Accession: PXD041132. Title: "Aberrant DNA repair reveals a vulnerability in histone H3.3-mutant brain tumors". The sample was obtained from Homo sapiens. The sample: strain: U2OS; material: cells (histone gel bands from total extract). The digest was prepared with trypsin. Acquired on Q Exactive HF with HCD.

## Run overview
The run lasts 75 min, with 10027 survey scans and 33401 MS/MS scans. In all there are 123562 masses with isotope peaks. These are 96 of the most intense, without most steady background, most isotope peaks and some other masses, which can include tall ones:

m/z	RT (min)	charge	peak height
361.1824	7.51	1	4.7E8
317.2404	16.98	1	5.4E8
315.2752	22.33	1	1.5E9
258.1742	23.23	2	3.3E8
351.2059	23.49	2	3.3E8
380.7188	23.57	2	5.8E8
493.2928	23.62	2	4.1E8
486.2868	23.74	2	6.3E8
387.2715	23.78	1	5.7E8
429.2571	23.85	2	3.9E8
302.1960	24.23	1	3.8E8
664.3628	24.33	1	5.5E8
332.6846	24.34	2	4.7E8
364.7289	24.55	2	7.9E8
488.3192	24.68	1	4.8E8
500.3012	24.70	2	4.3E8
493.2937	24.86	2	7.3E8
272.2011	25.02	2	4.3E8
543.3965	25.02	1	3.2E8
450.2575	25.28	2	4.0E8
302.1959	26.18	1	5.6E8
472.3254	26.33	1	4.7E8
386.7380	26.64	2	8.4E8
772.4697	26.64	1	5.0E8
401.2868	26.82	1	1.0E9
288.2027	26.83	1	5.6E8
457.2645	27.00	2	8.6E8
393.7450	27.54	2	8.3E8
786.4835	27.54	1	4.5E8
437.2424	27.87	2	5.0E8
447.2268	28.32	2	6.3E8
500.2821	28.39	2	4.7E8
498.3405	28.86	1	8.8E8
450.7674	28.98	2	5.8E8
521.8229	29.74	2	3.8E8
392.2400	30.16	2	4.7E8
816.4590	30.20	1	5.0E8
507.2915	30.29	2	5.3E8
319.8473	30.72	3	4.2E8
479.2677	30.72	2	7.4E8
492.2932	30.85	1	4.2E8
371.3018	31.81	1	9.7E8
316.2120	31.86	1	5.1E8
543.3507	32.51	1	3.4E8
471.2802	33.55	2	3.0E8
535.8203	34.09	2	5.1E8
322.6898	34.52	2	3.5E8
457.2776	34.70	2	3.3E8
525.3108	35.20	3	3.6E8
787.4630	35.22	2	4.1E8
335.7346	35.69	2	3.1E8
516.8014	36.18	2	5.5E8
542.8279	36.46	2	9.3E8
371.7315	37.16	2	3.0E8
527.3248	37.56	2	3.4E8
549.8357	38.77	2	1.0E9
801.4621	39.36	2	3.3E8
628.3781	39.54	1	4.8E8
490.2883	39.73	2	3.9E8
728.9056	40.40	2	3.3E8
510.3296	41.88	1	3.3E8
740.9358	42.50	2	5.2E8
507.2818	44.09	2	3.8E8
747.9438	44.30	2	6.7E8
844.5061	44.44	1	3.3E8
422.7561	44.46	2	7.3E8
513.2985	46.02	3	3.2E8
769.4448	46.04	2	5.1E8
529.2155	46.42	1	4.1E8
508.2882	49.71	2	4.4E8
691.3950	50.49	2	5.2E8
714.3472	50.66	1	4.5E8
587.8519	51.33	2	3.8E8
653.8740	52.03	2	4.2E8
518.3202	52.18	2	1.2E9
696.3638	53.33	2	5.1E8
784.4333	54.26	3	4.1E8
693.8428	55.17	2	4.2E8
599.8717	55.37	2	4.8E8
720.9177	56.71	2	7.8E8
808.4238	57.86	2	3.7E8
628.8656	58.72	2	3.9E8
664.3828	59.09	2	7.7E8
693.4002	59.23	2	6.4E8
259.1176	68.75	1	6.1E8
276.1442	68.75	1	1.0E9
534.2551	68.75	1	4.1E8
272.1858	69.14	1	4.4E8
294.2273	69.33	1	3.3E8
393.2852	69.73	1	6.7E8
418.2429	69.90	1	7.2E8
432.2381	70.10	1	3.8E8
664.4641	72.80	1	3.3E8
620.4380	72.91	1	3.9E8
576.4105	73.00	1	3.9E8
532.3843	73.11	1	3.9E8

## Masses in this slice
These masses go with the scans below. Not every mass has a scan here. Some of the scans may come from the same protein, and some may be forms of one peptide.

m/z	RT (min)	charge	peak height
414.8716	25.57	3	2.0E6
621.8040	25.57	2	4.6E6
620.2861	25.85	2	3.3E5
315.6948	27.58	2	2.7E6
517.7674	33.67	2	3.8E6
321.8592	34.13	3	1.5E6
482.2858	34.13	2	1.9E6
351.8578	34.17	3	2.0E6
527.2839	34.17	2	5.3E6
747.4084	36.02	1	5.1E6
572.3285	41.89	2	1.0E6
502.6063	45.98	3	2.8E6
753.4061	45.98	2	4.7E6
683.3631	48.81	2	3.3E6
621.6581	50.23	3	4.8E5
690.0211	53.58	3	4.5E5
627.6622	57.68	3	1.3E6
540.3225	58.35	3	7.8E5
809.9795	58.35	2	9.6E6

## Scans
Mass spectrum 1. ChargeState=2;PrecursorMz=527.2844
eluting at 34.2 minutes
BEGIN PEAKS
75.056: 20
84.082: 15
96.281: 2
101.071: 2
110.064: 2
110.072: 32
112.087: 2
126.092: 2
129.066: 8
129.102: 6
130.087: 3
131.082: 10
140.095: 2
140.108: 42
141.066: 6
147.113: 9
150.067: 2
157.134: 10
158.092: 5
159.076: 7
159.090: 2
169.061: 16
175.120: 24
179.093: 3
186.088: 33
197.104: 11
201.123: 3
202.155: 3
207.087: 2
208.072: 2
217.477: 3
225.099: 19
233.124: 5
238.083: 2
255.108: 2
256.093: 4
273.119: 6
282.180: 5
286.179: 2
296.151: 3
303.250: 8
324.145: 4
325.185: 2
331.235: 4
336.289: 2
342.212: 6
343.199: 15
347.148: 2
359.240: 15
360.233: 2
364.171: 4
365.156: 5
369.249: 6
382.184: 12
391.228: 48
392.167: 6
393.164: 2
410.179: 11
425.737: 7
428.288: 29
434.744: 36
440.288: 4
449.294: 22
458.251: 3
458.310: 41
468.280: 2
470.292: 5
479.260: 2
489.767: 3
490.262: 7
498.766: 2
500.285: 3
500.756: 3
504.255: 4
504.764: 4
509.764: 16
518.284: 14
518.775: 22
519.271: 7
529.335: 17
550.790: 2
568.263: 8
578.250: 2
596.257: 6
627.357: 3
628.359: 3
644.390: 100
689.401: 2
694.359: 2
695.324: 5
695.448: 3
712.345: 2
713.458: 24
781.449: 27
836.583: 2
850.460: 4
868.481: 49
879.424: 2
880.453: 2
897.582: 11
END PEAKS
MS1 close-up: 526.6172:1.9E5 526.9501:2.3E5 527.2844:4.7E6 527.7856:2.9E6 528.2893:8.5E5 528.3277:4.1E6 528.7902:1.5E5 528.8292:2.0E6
Call: GQSHWVK(+56.03)R (confidence 90%)
Protein: Nucleoporin SEH1 (SEH1L, Q96EE3)
Fragment ions:
175.120	y1
359.240	y2
458.310	y3
644.390	y4
781.449	y5
391.228	y5++
868.481	y6
434.744	y6++
186.088	b2
273.119	b3
410.179	b4
596.257	b5
695.324	b6
342.212	y2-NH3
627.357	y4-NH3
425.737	y6-H2O++
489.767	y7-H2O++
490.262	y7-NH3++
169.061	b2-NH3
255.108	b3-H2O
256.093	b3-NH3
392.167	b4-H2O
578.250	b5-H2O
158.092	a2
382.184	a4
568.263	a5
518.284	precursor-H2O++
518.775	precursor-NH3++
197.104	internal-SH-CO
207.087	internal-SH-H2O
225.099	internal-SH
296.151	internal-HW-CO
324.145	internal-HW
101.071	immonium Q
110.072	immonium H
112.087	immonium R-NH3
159.090	immonium W

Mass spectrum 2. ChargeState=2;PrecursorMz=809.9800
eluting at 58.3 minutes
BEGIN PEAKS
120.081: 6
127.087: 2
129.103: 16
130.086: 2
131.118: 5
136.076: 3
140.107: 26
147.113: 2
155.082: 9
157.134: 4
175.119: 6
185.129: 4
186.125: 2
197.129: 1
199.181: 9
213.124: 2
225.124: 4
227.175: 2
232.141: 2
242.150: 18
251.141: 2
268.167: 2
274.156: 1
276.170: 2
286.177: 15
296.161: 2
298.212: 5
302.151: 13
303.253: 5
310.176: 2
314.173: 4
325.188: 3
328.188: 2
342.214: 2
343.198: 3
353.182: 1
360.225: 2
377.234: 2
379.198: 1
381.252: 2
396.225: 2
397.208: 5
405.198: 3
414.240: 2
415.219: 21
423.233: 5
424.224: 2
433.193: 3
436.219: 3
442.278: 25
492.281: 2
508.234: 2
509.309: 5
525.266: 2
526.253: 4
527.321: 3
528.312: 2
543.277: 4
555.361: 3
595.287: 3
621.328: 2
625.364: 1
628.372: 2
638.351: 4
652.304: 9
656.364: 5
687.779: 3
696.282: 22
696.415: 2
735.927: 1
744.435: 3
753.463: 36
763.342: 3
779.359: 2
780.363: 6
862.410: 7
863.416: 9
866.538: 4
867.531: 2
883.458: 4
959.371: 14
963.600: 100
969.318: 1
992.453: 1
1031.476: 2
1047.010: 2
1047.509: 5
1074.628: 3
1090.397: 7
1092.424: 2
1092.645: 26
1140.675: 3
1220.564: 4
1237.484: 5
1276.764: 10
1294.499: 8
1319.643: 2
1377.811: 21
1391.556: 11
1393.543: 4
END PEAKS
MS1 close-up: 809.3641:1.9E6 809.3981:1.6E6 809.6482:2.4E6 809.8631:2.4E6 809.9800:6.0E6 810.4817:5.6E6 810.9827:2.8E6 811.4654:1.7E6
Call: IQTK(+56.03)EPLPTLPLGR (confidence 90%)
Protein: Serine protease HTRA2, mitochondrial (HTRA2, O43464)
Fragment ions:
175.119	y1
232.141	y2
442.278	y4
555.361	y5
753.463	y7
377.234	y7++
963.600	y9
1092.645	y10
1276.764	y11
1377.811	y12
242.150	b2
343.198	b3
527.321	b4
656.364	b5
1074.628	y10-H2O
744.435	y13-H2O++
225.124	b2-NH3
325.188	b3-H2O
509.309	b4-H2O
638.351	b5-H2O
268.167	internal-PLG
286.177	internal-TK(+56.03)
296.161	internal-K(+56.03)E-H2O
314.173	internal-K(+56.03)E
381.252	internal-LPLG
397.208	internal-TK(+56.03)E-H2O
415.219	internal-TK(+56.03)E
543.277	internal-QTK(+56.03)E

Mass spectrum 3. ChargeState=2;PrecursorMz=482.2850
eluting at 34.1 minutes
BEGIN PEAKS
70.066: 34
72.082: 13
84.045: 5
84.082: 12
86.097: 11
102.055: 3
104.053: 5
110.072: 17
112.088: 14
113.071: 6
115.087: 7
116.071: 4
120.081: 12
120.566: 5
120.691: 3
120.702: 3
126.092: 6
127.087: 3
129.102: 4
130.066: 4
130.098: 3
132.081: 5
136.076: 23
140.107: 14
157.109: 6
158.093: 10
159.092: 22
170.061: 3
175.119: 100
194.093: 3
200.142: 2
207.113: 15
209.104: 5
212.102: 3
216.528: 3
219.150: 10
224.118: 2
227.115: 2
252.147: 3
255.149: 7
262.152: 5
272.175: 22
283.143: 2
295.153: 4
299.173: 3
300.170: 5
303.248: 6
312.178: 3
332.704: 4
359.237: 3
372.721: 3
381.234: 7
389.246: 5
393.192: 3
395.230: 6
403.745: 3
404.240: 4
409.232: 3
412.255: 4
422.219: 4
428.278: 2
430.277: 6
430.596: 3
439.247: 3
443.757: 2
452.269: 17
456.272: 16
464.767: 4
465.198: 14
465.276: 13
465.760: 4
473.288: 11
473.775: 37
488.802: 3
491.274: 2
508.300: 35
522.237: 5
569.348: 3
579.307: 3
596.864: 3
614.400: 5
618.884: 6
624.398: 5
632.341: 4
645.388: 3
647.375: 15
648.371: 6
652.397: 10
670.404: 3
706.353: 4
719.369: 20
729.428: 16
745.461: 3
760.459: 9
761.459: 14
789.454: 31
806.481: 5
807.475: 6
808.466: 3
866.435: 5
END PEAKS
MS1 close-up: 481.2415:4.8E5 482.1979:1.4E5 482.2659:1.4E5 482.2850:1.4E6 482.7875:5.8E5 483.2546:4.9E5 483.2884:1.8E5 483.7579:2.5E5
Call: WLRPVHR (confidence 95%)
Protein: Lipid droplet-regulating VLDL assembly factor AUP1 (AUP1, Q9Y679)
Fragment ions:
175.119	y1
312.178	y2
508.300	y4
332.704	y5++
389.246	y6++
300.170	b2
456.272	b3
652.397	b5
789.454	b6
395.230	b6++
157.109	y1-H2O
158.093	y1-NH3
295.153	y2-NH3
491.274	y4-NH3
647.375	y5-NH3
760.459	y6-NH3
439.247	b3-NH3
272.175	a2
428.278	a3
624.398	a5
761.459	a6
473.775	precursor-NH3++
70.066	immonium P
72.082	immonium V
86.097	immonium L/I
110.072	immonium H
112.088	immonium R-NH3
159.092	immonium W

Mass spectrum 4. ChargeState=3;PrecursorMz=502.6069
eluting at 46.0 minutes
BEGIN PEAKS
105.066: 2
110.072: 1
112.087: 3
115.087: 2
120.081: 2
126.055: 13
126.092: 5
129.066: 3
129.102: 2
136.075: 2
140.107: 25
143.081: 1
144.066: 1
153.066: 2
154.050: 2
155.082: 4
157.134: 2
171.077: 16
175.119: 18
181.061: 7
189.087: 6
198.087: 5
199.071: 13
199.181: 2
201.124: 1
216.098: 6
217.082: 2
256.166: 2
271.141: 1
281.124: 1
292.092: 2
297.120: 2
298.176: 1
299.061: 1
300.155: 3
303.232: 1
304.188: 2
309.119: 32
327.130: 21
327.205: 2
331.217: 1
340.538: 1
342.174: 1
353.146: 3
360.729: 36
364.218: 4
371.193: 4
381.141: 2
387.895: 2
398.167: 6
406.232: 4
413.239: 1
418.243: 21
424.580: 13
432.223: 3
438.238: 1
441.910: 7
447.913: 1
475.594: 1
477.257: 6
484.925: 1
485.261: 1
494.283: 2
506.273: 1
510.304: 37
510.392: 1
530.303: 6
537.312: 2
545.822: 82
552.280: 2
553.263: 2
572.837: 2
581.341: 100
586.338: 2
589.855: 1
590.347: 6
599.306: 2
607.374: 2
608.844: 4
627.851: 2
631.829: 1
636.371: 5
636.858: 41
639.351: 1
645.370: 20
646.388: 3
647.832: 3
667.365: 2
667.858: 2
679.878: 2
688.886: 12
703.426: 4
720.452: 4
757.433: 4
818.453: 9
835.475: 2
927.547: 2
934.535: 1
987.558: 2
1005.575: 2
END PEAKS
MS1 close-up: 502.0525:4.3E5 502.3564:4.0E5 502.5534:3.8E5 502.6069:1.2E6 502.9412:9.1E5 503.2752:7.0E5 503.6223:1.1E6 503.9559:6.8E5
Call: ESQAAK(+56.03)DLLYRR (confidence 90%)
Protein: Sorting nexin-6 (SNX6, Q9UNH7)
Fragment ions:
175.119	y1
331.217	y2
494.283	y3
607.374	y4
304.188	y4++
720.452	y5
360.729	y5++
835.475	y6
418.243	y6++
510.304	y7++
545.822	y8++
581.341	y9++
387.895	y9+++
645.370	y10++
688.886	y11++
217.082	b2
477.257	y3-NH3
590.347	y4-NH3
703.426	y5-NH3
818.453	y6-NH3
537.312	y8-NH3++
636.371	y10-H2O++
636.858	y10-NH3++
679.878	y11-H2O++
199.071	b2-H2O
327.130	b3-H2O
398.167	b4-H2O
189.087	a2
115.087	internal-AA-CO
143.081	internal-AA
198.087	internal-SQ-H2O
216.098	internal-SQ
256.166	internal-AK(+56.03)
271.141	internal-QAA
300.155	internal-K(+56.03)D
327.205	internal-AAK(+56.03)
371.193	internal-AK(+56.03)D
413.239	internal-K(+56.03)DL
112.087	immonium R-NH3
136.075	immonium Y

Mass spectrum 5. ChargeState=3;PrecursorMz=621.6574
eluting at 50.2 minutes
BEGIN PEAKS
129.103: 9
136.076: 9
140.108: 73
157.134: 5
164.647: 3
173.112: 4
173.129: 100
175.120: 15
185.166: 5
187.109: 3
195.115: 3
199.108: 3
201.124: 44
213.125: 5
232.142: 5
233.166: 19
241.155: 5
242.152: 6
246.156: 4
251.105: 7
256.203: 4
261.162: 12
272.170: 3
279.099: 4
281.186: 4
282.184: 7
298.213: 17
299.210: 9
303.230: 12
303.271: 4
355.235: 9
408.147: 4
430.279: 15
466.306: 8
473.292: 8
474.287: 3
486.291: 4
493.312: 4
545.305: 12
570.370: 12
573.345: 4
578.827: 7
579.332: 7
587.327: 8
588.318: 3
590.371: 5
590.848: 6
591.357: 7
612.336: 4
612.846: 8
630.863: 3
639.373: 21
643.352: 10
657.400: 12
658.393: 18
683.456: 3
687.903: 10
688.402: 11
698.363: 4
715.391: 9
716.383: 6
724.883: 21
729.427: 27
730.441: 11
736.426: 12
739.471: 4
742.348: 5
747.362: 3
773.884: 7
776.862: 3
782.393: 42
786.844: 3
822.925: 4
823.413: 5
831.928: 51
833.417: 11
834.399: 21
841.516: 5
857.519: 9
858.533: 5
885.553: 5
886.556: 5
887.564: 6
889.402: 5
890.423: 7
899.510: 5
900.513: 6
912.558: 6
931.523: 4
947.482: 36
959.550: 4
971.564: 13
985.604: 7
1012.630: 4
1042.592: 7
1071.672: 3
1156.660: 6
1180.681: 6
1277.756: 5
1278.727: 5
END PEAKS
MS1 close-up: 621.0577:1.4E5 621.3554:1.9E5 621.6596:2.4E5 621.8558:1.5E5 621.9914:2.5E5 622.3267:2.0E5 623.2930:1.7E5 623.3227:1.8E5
Call: SLVDYENANKALDK(+56.03)AR (confidence 90%)
Protein: Sorting nexin-6 (SNX6, Q9UNH7)
Fragment ions:
175.120	y1
246.156	y2
430.279	y3
545.305	y4
658.393	y5
729.427	y6
857.519	y7
971.564	y8
486.291	y8++
1042.592	y9
1156.660	y10
578.827	y10++
643.352	y11++
724.883	y12++
782.393	y13++
831.928	y14++
201.124	b2
773.884	y13-NH3++
822.925	y14-H2O++
823.413	y14-NH3++
282.184	b3-H2O
173.129	a2
251.105	internal-DY-CO
279.099	internal-DY
136.076	immonium Y
579.332	y10++ isotope

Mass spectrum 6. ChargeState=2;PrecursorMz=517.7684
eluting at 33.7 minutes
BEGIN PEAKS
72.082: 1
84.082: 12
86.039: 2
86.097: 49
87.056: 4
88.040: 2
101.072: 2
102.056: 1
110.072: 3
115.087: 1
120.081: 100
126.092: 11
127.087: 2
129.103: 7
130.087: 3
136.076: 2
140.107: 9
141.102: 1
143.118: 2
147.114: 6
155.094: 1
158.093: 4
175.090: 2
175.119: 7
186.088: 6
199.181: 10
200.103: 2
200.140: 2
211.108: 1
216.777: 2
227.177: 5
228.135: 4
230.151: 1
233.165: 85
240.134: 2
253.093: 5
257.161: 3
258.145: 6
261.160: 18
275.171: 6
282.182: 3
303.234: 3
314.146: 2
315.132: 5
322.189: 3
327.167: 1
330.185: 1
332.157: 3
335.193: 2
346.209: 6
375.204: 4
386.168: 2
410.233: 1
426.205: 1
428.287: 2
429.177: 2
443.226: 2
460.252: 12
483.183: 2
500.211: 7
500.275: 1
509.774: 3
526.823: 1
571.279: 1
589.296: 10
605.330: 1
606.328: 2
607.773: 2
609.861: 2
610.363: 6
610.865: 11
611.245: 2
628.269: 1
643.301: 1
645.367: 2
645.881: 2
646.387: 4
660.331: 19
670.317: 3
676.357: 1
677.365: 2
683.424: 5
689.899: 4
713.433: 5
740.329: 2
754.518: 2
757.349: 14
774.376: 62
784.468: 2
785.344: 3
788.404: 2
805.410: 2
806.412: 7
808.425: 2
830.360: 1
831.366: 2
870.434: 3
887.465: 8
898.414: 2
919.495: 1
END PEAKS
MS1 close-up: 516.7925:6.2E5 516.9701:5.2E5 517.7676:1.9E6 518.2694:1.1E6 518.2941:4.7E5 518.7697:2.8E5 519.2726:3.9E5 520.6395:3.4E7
Call: FLNAENAQK (confidence 99%)
Protein: Ran-specific GTPase-activating protein (RANBP1, P43487)
Fragment ions:
147.114	y1
275.171	y2
346.209	y3
460.252	y4
589.296	y5
660.331	y6
774.376	y7
887.465	y8
261.160	b2
375.204	b3
129.103	y1-H2O
130.087	y1-NH3
257.161	y2-H2O
258.145	y2-NH3
443.226	y4-NH3
571.279	y5-H2O
643.301	y6-NH3
757.349	y7-NH3
870.434	y8-NH3
233.165	a2
158.093	internal-NA-CO
186.088	internal-NA
200.103	internal-AQ
200.140	internal-LN-CO
228.135	internal-LN
314.146	internal-NAQ
315.132	internal-NAE
386.168	internal-AENA
429.177	internal-NAEN
84.082	immonium K-NH3
86.097	immonium L/I
87.056	immonium N
101.072	immonium Q
102.056	immonium E
120.081	immonium F

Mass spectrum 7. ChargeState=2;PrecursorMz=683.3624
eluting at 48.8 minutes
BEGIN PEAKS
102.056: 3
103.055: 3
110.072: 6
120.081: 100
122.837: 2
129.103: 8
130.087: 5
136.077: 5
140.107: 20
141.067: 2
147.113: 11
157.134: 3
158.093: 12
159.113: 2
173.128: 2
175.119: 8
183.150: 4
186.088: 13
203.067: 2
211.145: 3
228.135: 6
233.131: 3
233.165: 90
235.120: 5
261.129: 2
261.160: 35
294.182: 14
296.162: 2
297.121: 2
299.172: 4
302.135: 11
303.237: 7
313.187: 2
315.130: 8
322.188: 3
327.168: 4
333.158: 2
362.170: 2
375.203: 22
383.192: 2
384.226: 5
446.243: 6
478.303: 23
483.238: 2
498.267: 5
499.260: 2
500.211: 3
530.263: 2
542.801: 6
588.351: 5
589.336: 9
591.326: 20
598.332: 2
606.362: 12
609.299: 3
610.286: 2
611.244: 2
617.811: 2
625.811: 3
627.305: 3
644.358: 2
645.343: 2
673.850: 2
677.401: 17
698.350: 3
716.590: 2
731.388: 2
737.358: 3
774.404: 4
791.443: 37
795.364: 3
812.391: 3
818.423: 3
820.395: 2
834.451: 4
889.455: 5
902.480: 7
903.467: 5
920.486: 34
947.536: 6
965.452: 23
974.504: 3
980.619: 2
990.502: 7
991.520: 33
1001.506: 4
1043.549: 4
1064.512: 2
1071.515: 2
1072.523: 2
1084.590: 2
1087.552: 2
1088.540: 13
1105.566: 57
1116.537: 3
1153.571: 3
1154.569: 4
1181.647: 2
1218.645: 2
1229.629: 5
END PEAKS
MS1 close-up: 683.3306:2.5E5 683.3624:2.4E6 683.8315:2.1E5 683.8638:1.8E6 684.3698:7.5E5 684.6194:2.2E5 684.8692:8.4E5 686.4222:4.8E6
Against scan 6, the neutral mass is about 331.19 Da heavier. Recurring here: scan 6's b2, b3 and y1. Shifted by that mass: scan 6's y2 to 606.362 (y4 here), y3 to 677.401 (y5 here), y4 to 791.443 (y6 here), y5 to 920.486 (y7 here), y6 to 991.520 (y8 here).
Call: FLNAENAQK(+56.03)FK (confidence 90%)
Protein: Ran-specific GTPase-activating protein (RANBP1, P43487)
Fragment ions:
147.113	y1
294.182	y2
478.303	y3
606.362	y4
677.401	y5
791.443	y6
920.486	y7
991.520	y8
1105.566	y9
1218.645	y10
261.160	b2
375.203	b3
446.243	b4
129.103	y1-H2O
130.087	y1-NH3
588.351	y4-H2O
589.336	y4-NH3
902.480	y7-H2O
974.504	y8-NH3
1087.552	y9-H2O
1088.540	y9-NH3
233.165	a2
158.093	internal-NA-CO
186.088	internal-NA
228.135	internal-LN
297.121	internal-NAE-H2O
299.172	internal-LNA
313.187	internal-QK(+56.03)
315.130	internal-NAE
384.226	internal-AQK(+56.03)
498.267	internal-NAQK(+56.03)
102.056	immonium E
120.081	immonium F

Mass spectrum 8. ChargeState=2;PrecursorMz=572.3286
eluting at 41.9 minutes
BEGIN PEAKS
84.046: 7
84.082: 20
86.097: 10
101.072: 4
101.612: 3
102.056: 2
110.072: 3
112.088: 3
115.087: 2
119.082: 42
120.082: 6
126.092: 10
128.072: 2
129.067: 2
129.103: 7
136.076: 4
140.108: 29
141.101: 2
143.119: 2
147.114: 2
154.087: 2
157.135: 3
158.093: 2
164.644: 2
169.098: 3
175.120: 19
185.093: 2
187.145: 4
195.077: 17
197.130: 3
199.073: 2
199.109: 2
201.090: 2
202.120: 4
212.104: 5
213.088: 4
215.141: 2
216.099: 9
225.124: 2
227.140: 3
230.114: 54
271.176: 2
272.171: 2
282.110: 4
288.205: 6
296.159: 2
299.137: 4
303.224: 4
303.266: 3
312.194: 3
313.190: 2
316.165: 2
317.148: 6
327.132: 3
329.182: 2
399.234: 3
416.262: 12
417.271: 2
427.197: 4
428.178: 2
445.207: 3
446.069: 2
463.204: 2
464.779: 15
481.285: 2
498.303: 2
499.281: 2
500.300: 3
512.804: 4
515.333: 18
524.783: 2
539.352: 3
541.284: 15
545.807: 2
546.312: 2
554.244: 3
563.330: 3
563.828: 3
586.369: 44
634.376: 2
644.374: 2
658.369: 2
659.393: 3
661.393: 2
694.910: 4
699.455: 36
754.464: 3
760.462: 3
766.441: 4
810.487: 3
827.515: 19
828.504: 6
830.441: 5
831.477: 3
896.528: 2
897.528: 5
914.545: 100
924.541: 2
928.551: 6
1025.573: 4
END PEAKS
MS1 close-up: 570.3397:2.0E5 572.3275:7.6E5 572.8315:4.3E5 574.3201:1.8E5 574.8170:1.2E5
Call: TQSQLAVQIR (confidence 99%)
Protein: Serine protease HTRA2, mitochondrial (HTRA2, O43464)
Fragment ions:
175.120	y1
288.205	y2
416.262	y3
515.333	y4
586.369	y5
699.455	y6
827.515	y7
914.545	y8
230.114	b2
317.148	b3
445.207	b4
158.093	y1-NH3
271.176	y2-NH3
399.234	y3-NH3
498.303	y4-NH3
810.487	y7-NH3
896.528	y8-H2O
897.528	y8-NH3
1025.573	y9-NH3
512.804	y9-H2O++
212.104	b2-H2O
213.088	b2-NH3
299.137	b3-H2O
427.197	b4-H2O
428.178	b4-NH3
202.120	a2
563.330	precursor-H2O++
216.099	internal-QS
313.190	internal-QLA
329.182	internal-SQL
84.046	immonium Q-NH3
86.097	immonium L/I
101.072	immonium Q
112.088	immonium R-NH3
563.828	precursor-H2O++ isotope

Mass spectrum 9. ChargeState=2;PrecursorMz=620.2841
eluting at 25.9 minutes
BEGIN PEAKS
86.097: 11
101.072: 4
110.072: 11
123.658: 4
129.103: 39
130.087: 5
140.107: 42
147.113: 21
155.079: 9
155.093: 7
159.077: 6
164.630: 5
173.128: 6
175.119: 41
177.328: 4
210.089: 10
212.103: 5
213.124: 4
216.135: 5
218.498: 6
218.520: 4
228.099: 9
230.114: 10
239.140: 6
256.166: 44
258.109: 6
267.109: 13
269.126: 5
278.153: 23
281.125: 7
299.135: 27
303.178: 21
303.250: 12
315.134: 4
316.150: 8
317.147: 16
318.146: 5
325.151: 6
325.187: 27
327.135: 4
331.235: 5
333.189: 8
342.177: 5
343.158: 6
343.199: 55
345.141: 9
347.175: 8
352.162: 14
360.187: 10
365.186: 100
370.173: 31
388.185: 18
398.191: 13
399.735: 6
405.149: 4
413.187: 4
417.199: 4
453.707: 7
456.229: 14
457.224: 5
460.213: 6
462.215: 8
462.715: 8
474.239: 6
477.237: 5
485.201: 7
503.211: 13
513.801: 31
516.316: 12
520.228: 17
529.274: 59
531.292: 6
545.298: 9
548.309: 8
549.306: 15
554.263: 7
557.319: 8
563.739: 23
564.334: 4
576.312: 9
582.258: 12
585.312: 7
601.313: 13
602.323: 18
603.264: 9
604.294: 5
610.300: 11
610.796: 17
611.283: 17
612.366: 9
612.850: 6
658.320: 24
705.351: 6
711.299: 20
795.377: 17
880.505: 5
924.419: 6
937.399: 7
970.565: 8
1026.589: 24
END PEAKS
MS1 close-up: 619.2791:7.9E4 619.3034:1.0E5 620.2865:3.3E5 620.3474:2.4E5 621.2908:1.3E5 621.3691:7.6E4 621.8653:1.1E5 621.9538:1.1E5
Call: LSDEHEPEQR (confidence 99%)
Protein: Lariat debranching enzyme (DBR1, Q9UK59)
Fragment ions:
175.119	y1
303.178	y2
529.274	y4
658.320	y5
795.377	y6
398.191	y6++
924.419	y7
462.715	y7++
520.228	y8++
563.739	y9++
316.150	b3
582.258	b5
711.299	b6
937.399	b8
453.707	y7-H2O++
173.128	a2
554.263	a5
611.283	precursor-H2O++
86.097	immonium L/I
101.072	immonium Q
110.072	immonium H

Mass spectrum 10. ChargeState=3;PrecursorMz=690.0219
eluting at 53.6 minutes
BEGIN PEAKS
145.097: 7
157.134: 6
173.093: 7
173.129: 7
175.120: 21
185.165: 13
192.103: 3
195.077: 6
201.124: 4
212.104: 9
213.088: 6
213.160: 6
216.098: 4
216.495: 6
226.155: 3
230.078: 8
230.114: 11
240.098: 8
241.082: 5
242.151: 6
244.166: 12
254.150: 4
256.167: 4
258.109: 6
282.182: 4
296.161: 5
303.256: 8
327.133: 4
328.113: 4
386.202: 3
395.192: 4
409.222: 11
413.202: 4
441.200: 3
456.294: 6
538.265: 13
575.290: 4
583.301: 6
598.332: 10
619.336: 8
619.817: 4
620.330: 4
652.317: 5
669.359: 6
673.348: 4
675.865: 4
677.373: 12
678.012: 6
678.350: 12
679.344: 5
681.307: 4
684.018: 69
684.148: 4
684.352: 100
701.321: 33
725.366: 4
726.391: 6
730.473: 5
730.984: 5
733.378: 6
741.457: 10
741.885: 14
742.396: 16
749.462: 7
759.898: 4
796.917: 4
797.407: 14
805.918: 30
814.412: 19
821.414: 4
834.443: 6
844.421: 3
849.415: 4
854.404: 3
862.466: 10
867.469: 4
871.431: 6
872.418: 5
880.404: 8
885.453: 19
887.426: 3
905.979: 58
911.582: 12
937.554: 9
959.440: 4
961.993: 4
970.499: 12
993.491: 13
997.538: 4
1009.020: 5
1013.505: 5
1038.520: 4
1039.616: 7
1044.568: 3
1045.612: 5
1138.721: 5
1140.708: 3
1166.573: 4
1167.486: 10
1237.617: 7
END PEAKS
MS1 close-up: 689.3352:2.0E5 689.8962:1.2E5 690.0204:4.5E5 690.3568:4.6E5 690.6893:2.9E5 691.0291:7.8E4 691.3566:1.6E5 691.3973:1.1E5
Call: QESLQERK(+56.03)QALYEYAR (confidence 90%)
Protein: Lipid droplet-regulating VLDL assembly factor AUP1 (AUP1, Q9Y679)
Fragment ions:
175.120	y1
409.222	y3
538.265	y4
701.321	y5
814.412	y6
885.453	y7
1013.505	y8
677.373	y10++
741.885	y11++
805.918	y12++
862.466	y13++
905.979	y14++
970.499	y15++
258.109	b2
871.431	b7
733.378	y11-NH3++
796.917	y12-H2O++
797.407	y12-NH3++
961.993	y15-NH3++
240.098	b2-H2O
241.082	b2-NH3
327.133	b3-H2O
328.113	b3-NH3
441.200	b4-NH3
854.404	b7-NH3
1038.520	b8-NH3
1166.573	b9-NH3
583.301	b9-H2O++
1237.617	b10-NH3
675.865	b11-NH3++
821.414	b13-H2O++
230.114	a2
684.018	precursor-H2O+++
684.352	precursor-NH3+++
173.129	internal-SL-CO
201.124	internal-SL
242.151	internal-LQ
598.332	internal-QERK(+56.03)

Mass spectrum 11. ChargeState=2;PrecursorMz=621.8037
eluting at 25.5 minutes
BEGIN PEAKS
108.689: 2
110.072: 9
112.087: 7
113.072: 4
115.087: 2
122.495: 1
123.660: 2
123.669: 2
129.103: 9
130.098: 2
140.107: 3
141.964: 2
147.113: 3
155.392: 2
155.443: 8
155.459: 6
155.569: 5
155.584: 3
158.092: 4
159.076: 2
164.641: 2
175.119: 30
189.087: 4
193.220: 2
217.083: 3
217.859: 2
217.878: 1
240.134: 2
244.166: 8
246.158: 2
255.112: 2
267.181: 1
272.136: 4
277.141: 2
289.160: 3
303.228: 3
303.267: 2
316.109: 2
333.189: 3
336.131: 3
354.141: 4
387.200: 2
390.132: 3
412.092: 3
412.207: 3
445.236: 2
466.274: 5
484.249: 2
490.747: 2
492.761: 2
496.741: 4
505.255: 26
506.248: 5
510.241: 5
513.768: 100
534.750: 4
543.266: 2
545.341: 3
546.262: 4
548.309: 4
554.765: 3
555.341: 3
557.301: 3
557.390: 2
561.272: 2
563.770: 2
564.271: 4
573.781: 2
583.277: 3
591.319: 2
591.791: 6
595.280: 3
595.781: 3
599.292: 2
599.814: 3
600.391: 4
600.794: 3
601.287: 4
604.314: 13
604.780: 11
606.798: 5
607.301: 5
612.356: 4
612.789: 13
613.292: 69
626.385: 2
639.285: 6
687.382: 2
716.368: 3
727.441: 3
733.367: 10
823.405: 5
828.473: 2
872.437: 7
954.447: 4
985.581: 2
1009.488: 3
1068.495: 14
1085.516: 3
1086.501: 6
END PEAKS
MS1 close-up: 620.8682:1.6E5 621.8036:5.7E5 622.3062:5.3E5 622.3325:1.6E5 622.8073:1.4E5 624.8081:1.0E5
Call: SEHREK(+56.03)MNR (confidence 90%)
Protein: Dihydrolipoyllysine-residue succinyltransferase component of 2-oxoglutarate dehydrogenase complex, mitochondrial (DLST, P36957)
Fragment ions:
175.119	y1
289.160	y2
733.367	y5
445.236	y6++
513.768	y7++
217.083	b2
354.141	b3
510.241	b4
639.285	b5
823.405	b6
412.207	b6++
954.447	b7
1068.495	b8
534.750	b8++
158.092	y1-NH3
272.136	y2-NH3
872.437	y6-NH3
505.255	y7-NH3++
336.131	b3-H2O
189.087	a2
613.292	precursor-NH3++
110.072	immonium H
112.087	immonium R-NH3

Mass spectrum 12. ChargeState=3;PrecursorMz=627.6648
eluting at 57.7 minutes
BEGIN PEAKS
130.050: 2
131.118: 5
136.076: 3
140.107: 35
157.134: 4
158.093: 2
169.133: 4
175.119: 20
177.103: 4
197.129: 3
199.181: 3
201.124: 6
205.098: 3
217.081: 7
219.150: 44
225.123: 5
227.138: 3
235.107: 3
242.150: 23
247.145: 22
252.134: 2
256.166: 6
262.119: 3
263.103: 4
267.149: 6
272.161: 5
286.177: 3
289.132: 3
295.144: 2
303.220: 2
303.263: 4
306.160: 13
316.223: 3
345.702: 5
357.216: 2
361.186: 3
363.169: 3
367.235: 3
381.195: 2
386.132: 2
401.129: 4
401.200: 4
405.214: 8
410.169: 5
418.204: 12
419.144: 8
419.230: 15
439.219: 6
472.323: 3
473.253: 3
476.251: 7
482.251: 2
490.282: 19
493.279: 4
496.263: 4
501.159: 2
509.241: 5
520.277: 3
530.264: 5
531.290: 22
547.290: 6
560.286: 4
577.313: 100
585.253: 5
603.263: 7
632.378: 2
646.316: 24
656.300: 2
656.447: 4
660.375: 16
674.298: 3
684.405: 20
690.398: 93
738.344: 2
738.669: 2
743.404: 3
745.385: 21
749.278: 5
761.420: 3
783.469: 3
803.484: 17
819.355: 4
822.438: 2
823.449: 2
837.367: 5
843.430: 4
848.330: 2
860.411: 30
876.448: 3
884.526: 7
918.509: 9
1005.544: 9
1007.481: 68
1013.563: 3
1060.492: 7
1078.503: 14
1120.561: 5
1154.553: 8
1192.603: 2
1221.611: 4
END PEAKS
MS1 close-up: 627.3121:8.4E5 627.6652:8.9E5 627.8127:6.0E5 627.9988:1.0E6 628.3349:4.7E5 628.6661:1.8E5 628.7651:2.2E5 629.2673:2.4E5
Call: IQYAK(+56.03)TDSDIISK(+56.03)MR (confidence 90%)
Protein: U2 small nuclear ribonucleoprotein B'' (SNRPB2, P08579)
Fragment ions:
175.119	y1
306.160	y2
490.282	y3
577.313	y4
690.398	y5
345.702	y5++
803.484	y6
918.509	y7
1005.544	y8
1120.561	y9
1221.611	y10
242.150	b2
405.214	b3
476.251	b4
660.375	b5
761.420	b6
876.448	b7
1078.503	b9
158.093	y1-NH3
289.132	y2-NH3
473.253	y3-NH3
560.286	y4-NH3
225.123	b2-NH3
743.404	b6-H2O
1060.492	b9-H2O
632.378	a5
201.124	internal-IS
217.081	internal-TD
235.107	internal-YA
256.166	internal-AK(+56.03)
272.161	internal-SK(+56.03)
286.177	internal-K(+56.03)T
357.216	internal-AK(+56.03)T
363.169	internal-QYA
419.144	internal-TDSD
419.230	internal-YAK(+56.03)
520.277	internal-YAK(+56.03)T
547.290	internal-QYAK(+56.03)
136.076	immonium Y

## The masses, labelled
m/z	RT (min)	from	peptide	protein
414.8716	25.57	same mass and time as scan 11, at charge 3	SEHREK(+56.03)MNR	DLST
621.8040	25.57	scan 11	SEHREK(+56.03)MNR	DLST
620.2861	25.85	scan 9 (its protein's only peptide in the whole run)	LSDEHEPEQR	DBR1 (rests on one peptide)
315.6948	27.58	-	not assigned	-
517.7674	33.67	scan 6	FLNAENAQK	RANBP1
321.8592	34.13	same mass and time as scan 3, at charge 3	WLRPVHR	AUP1
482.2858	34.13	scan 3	WLRPVHR	AUP1
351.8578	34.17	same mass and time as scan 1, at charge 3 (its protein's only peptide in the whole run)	GQSHWVK(+56.03)R	SEH1L (rests on one peptide)
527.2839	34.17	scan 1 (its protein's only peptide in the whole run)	GQSHWVK(+56.03)R	SEH1L (rests on one peptide)
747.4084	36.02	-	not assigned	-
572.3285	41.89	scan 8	TQSQLAVQIR	HTRA2
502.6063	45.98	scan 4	ESQAAK(+56.03)DLLYRR	SNX6
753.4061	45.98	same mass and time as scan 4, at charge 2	ESQAAK(+56.03)DLLYRR	SNX6
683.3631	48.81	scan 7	FLNAENAQK(+56.03)FK	RANBP1
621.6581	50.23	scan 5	SLVDYENANKALDK(+56.03)AR	SNX6
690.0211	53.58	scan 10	QESLQERK(+56.03)QALYEYAR	AUP1
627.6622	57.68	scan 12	IQYAK(+56.03)TDSDIISK(+56.03)MR	SNRPB2
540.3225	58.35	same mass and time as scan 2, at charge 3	IQTK(+56.03)EPLPTLPLGR	HTRA2
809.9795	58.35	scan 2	IQTK(+56.03)EPLPTLPLGR	HTRA2

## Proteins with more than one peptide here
- Scans 2 and 8: 2 peptides of Serine protease HTRA2, mitochondrial (HTRA2, O43464). These scans cover residues 234-247 and 433-442 of its 458 residues.
- Scans 3 and 10: 2 peptides of Lipid droplet-regulating VLDL assembly factor AUP1 (AUP1, Q9Y679). These scans cover residues 225-231 and 383-398 of its 410 residues.
- Scans 4 and 5: 2 peptides of Sorting nexin-6 (SNX6, Q9UNH7). These scans cover residues 302-313 and 316-331 of its 406 residues.
- Scans 6 and 7: 2 peptides of Ran-specific GTPase-activating protein (RANBP1, P43487). These scans cover residues 142-152 of its 201 residues.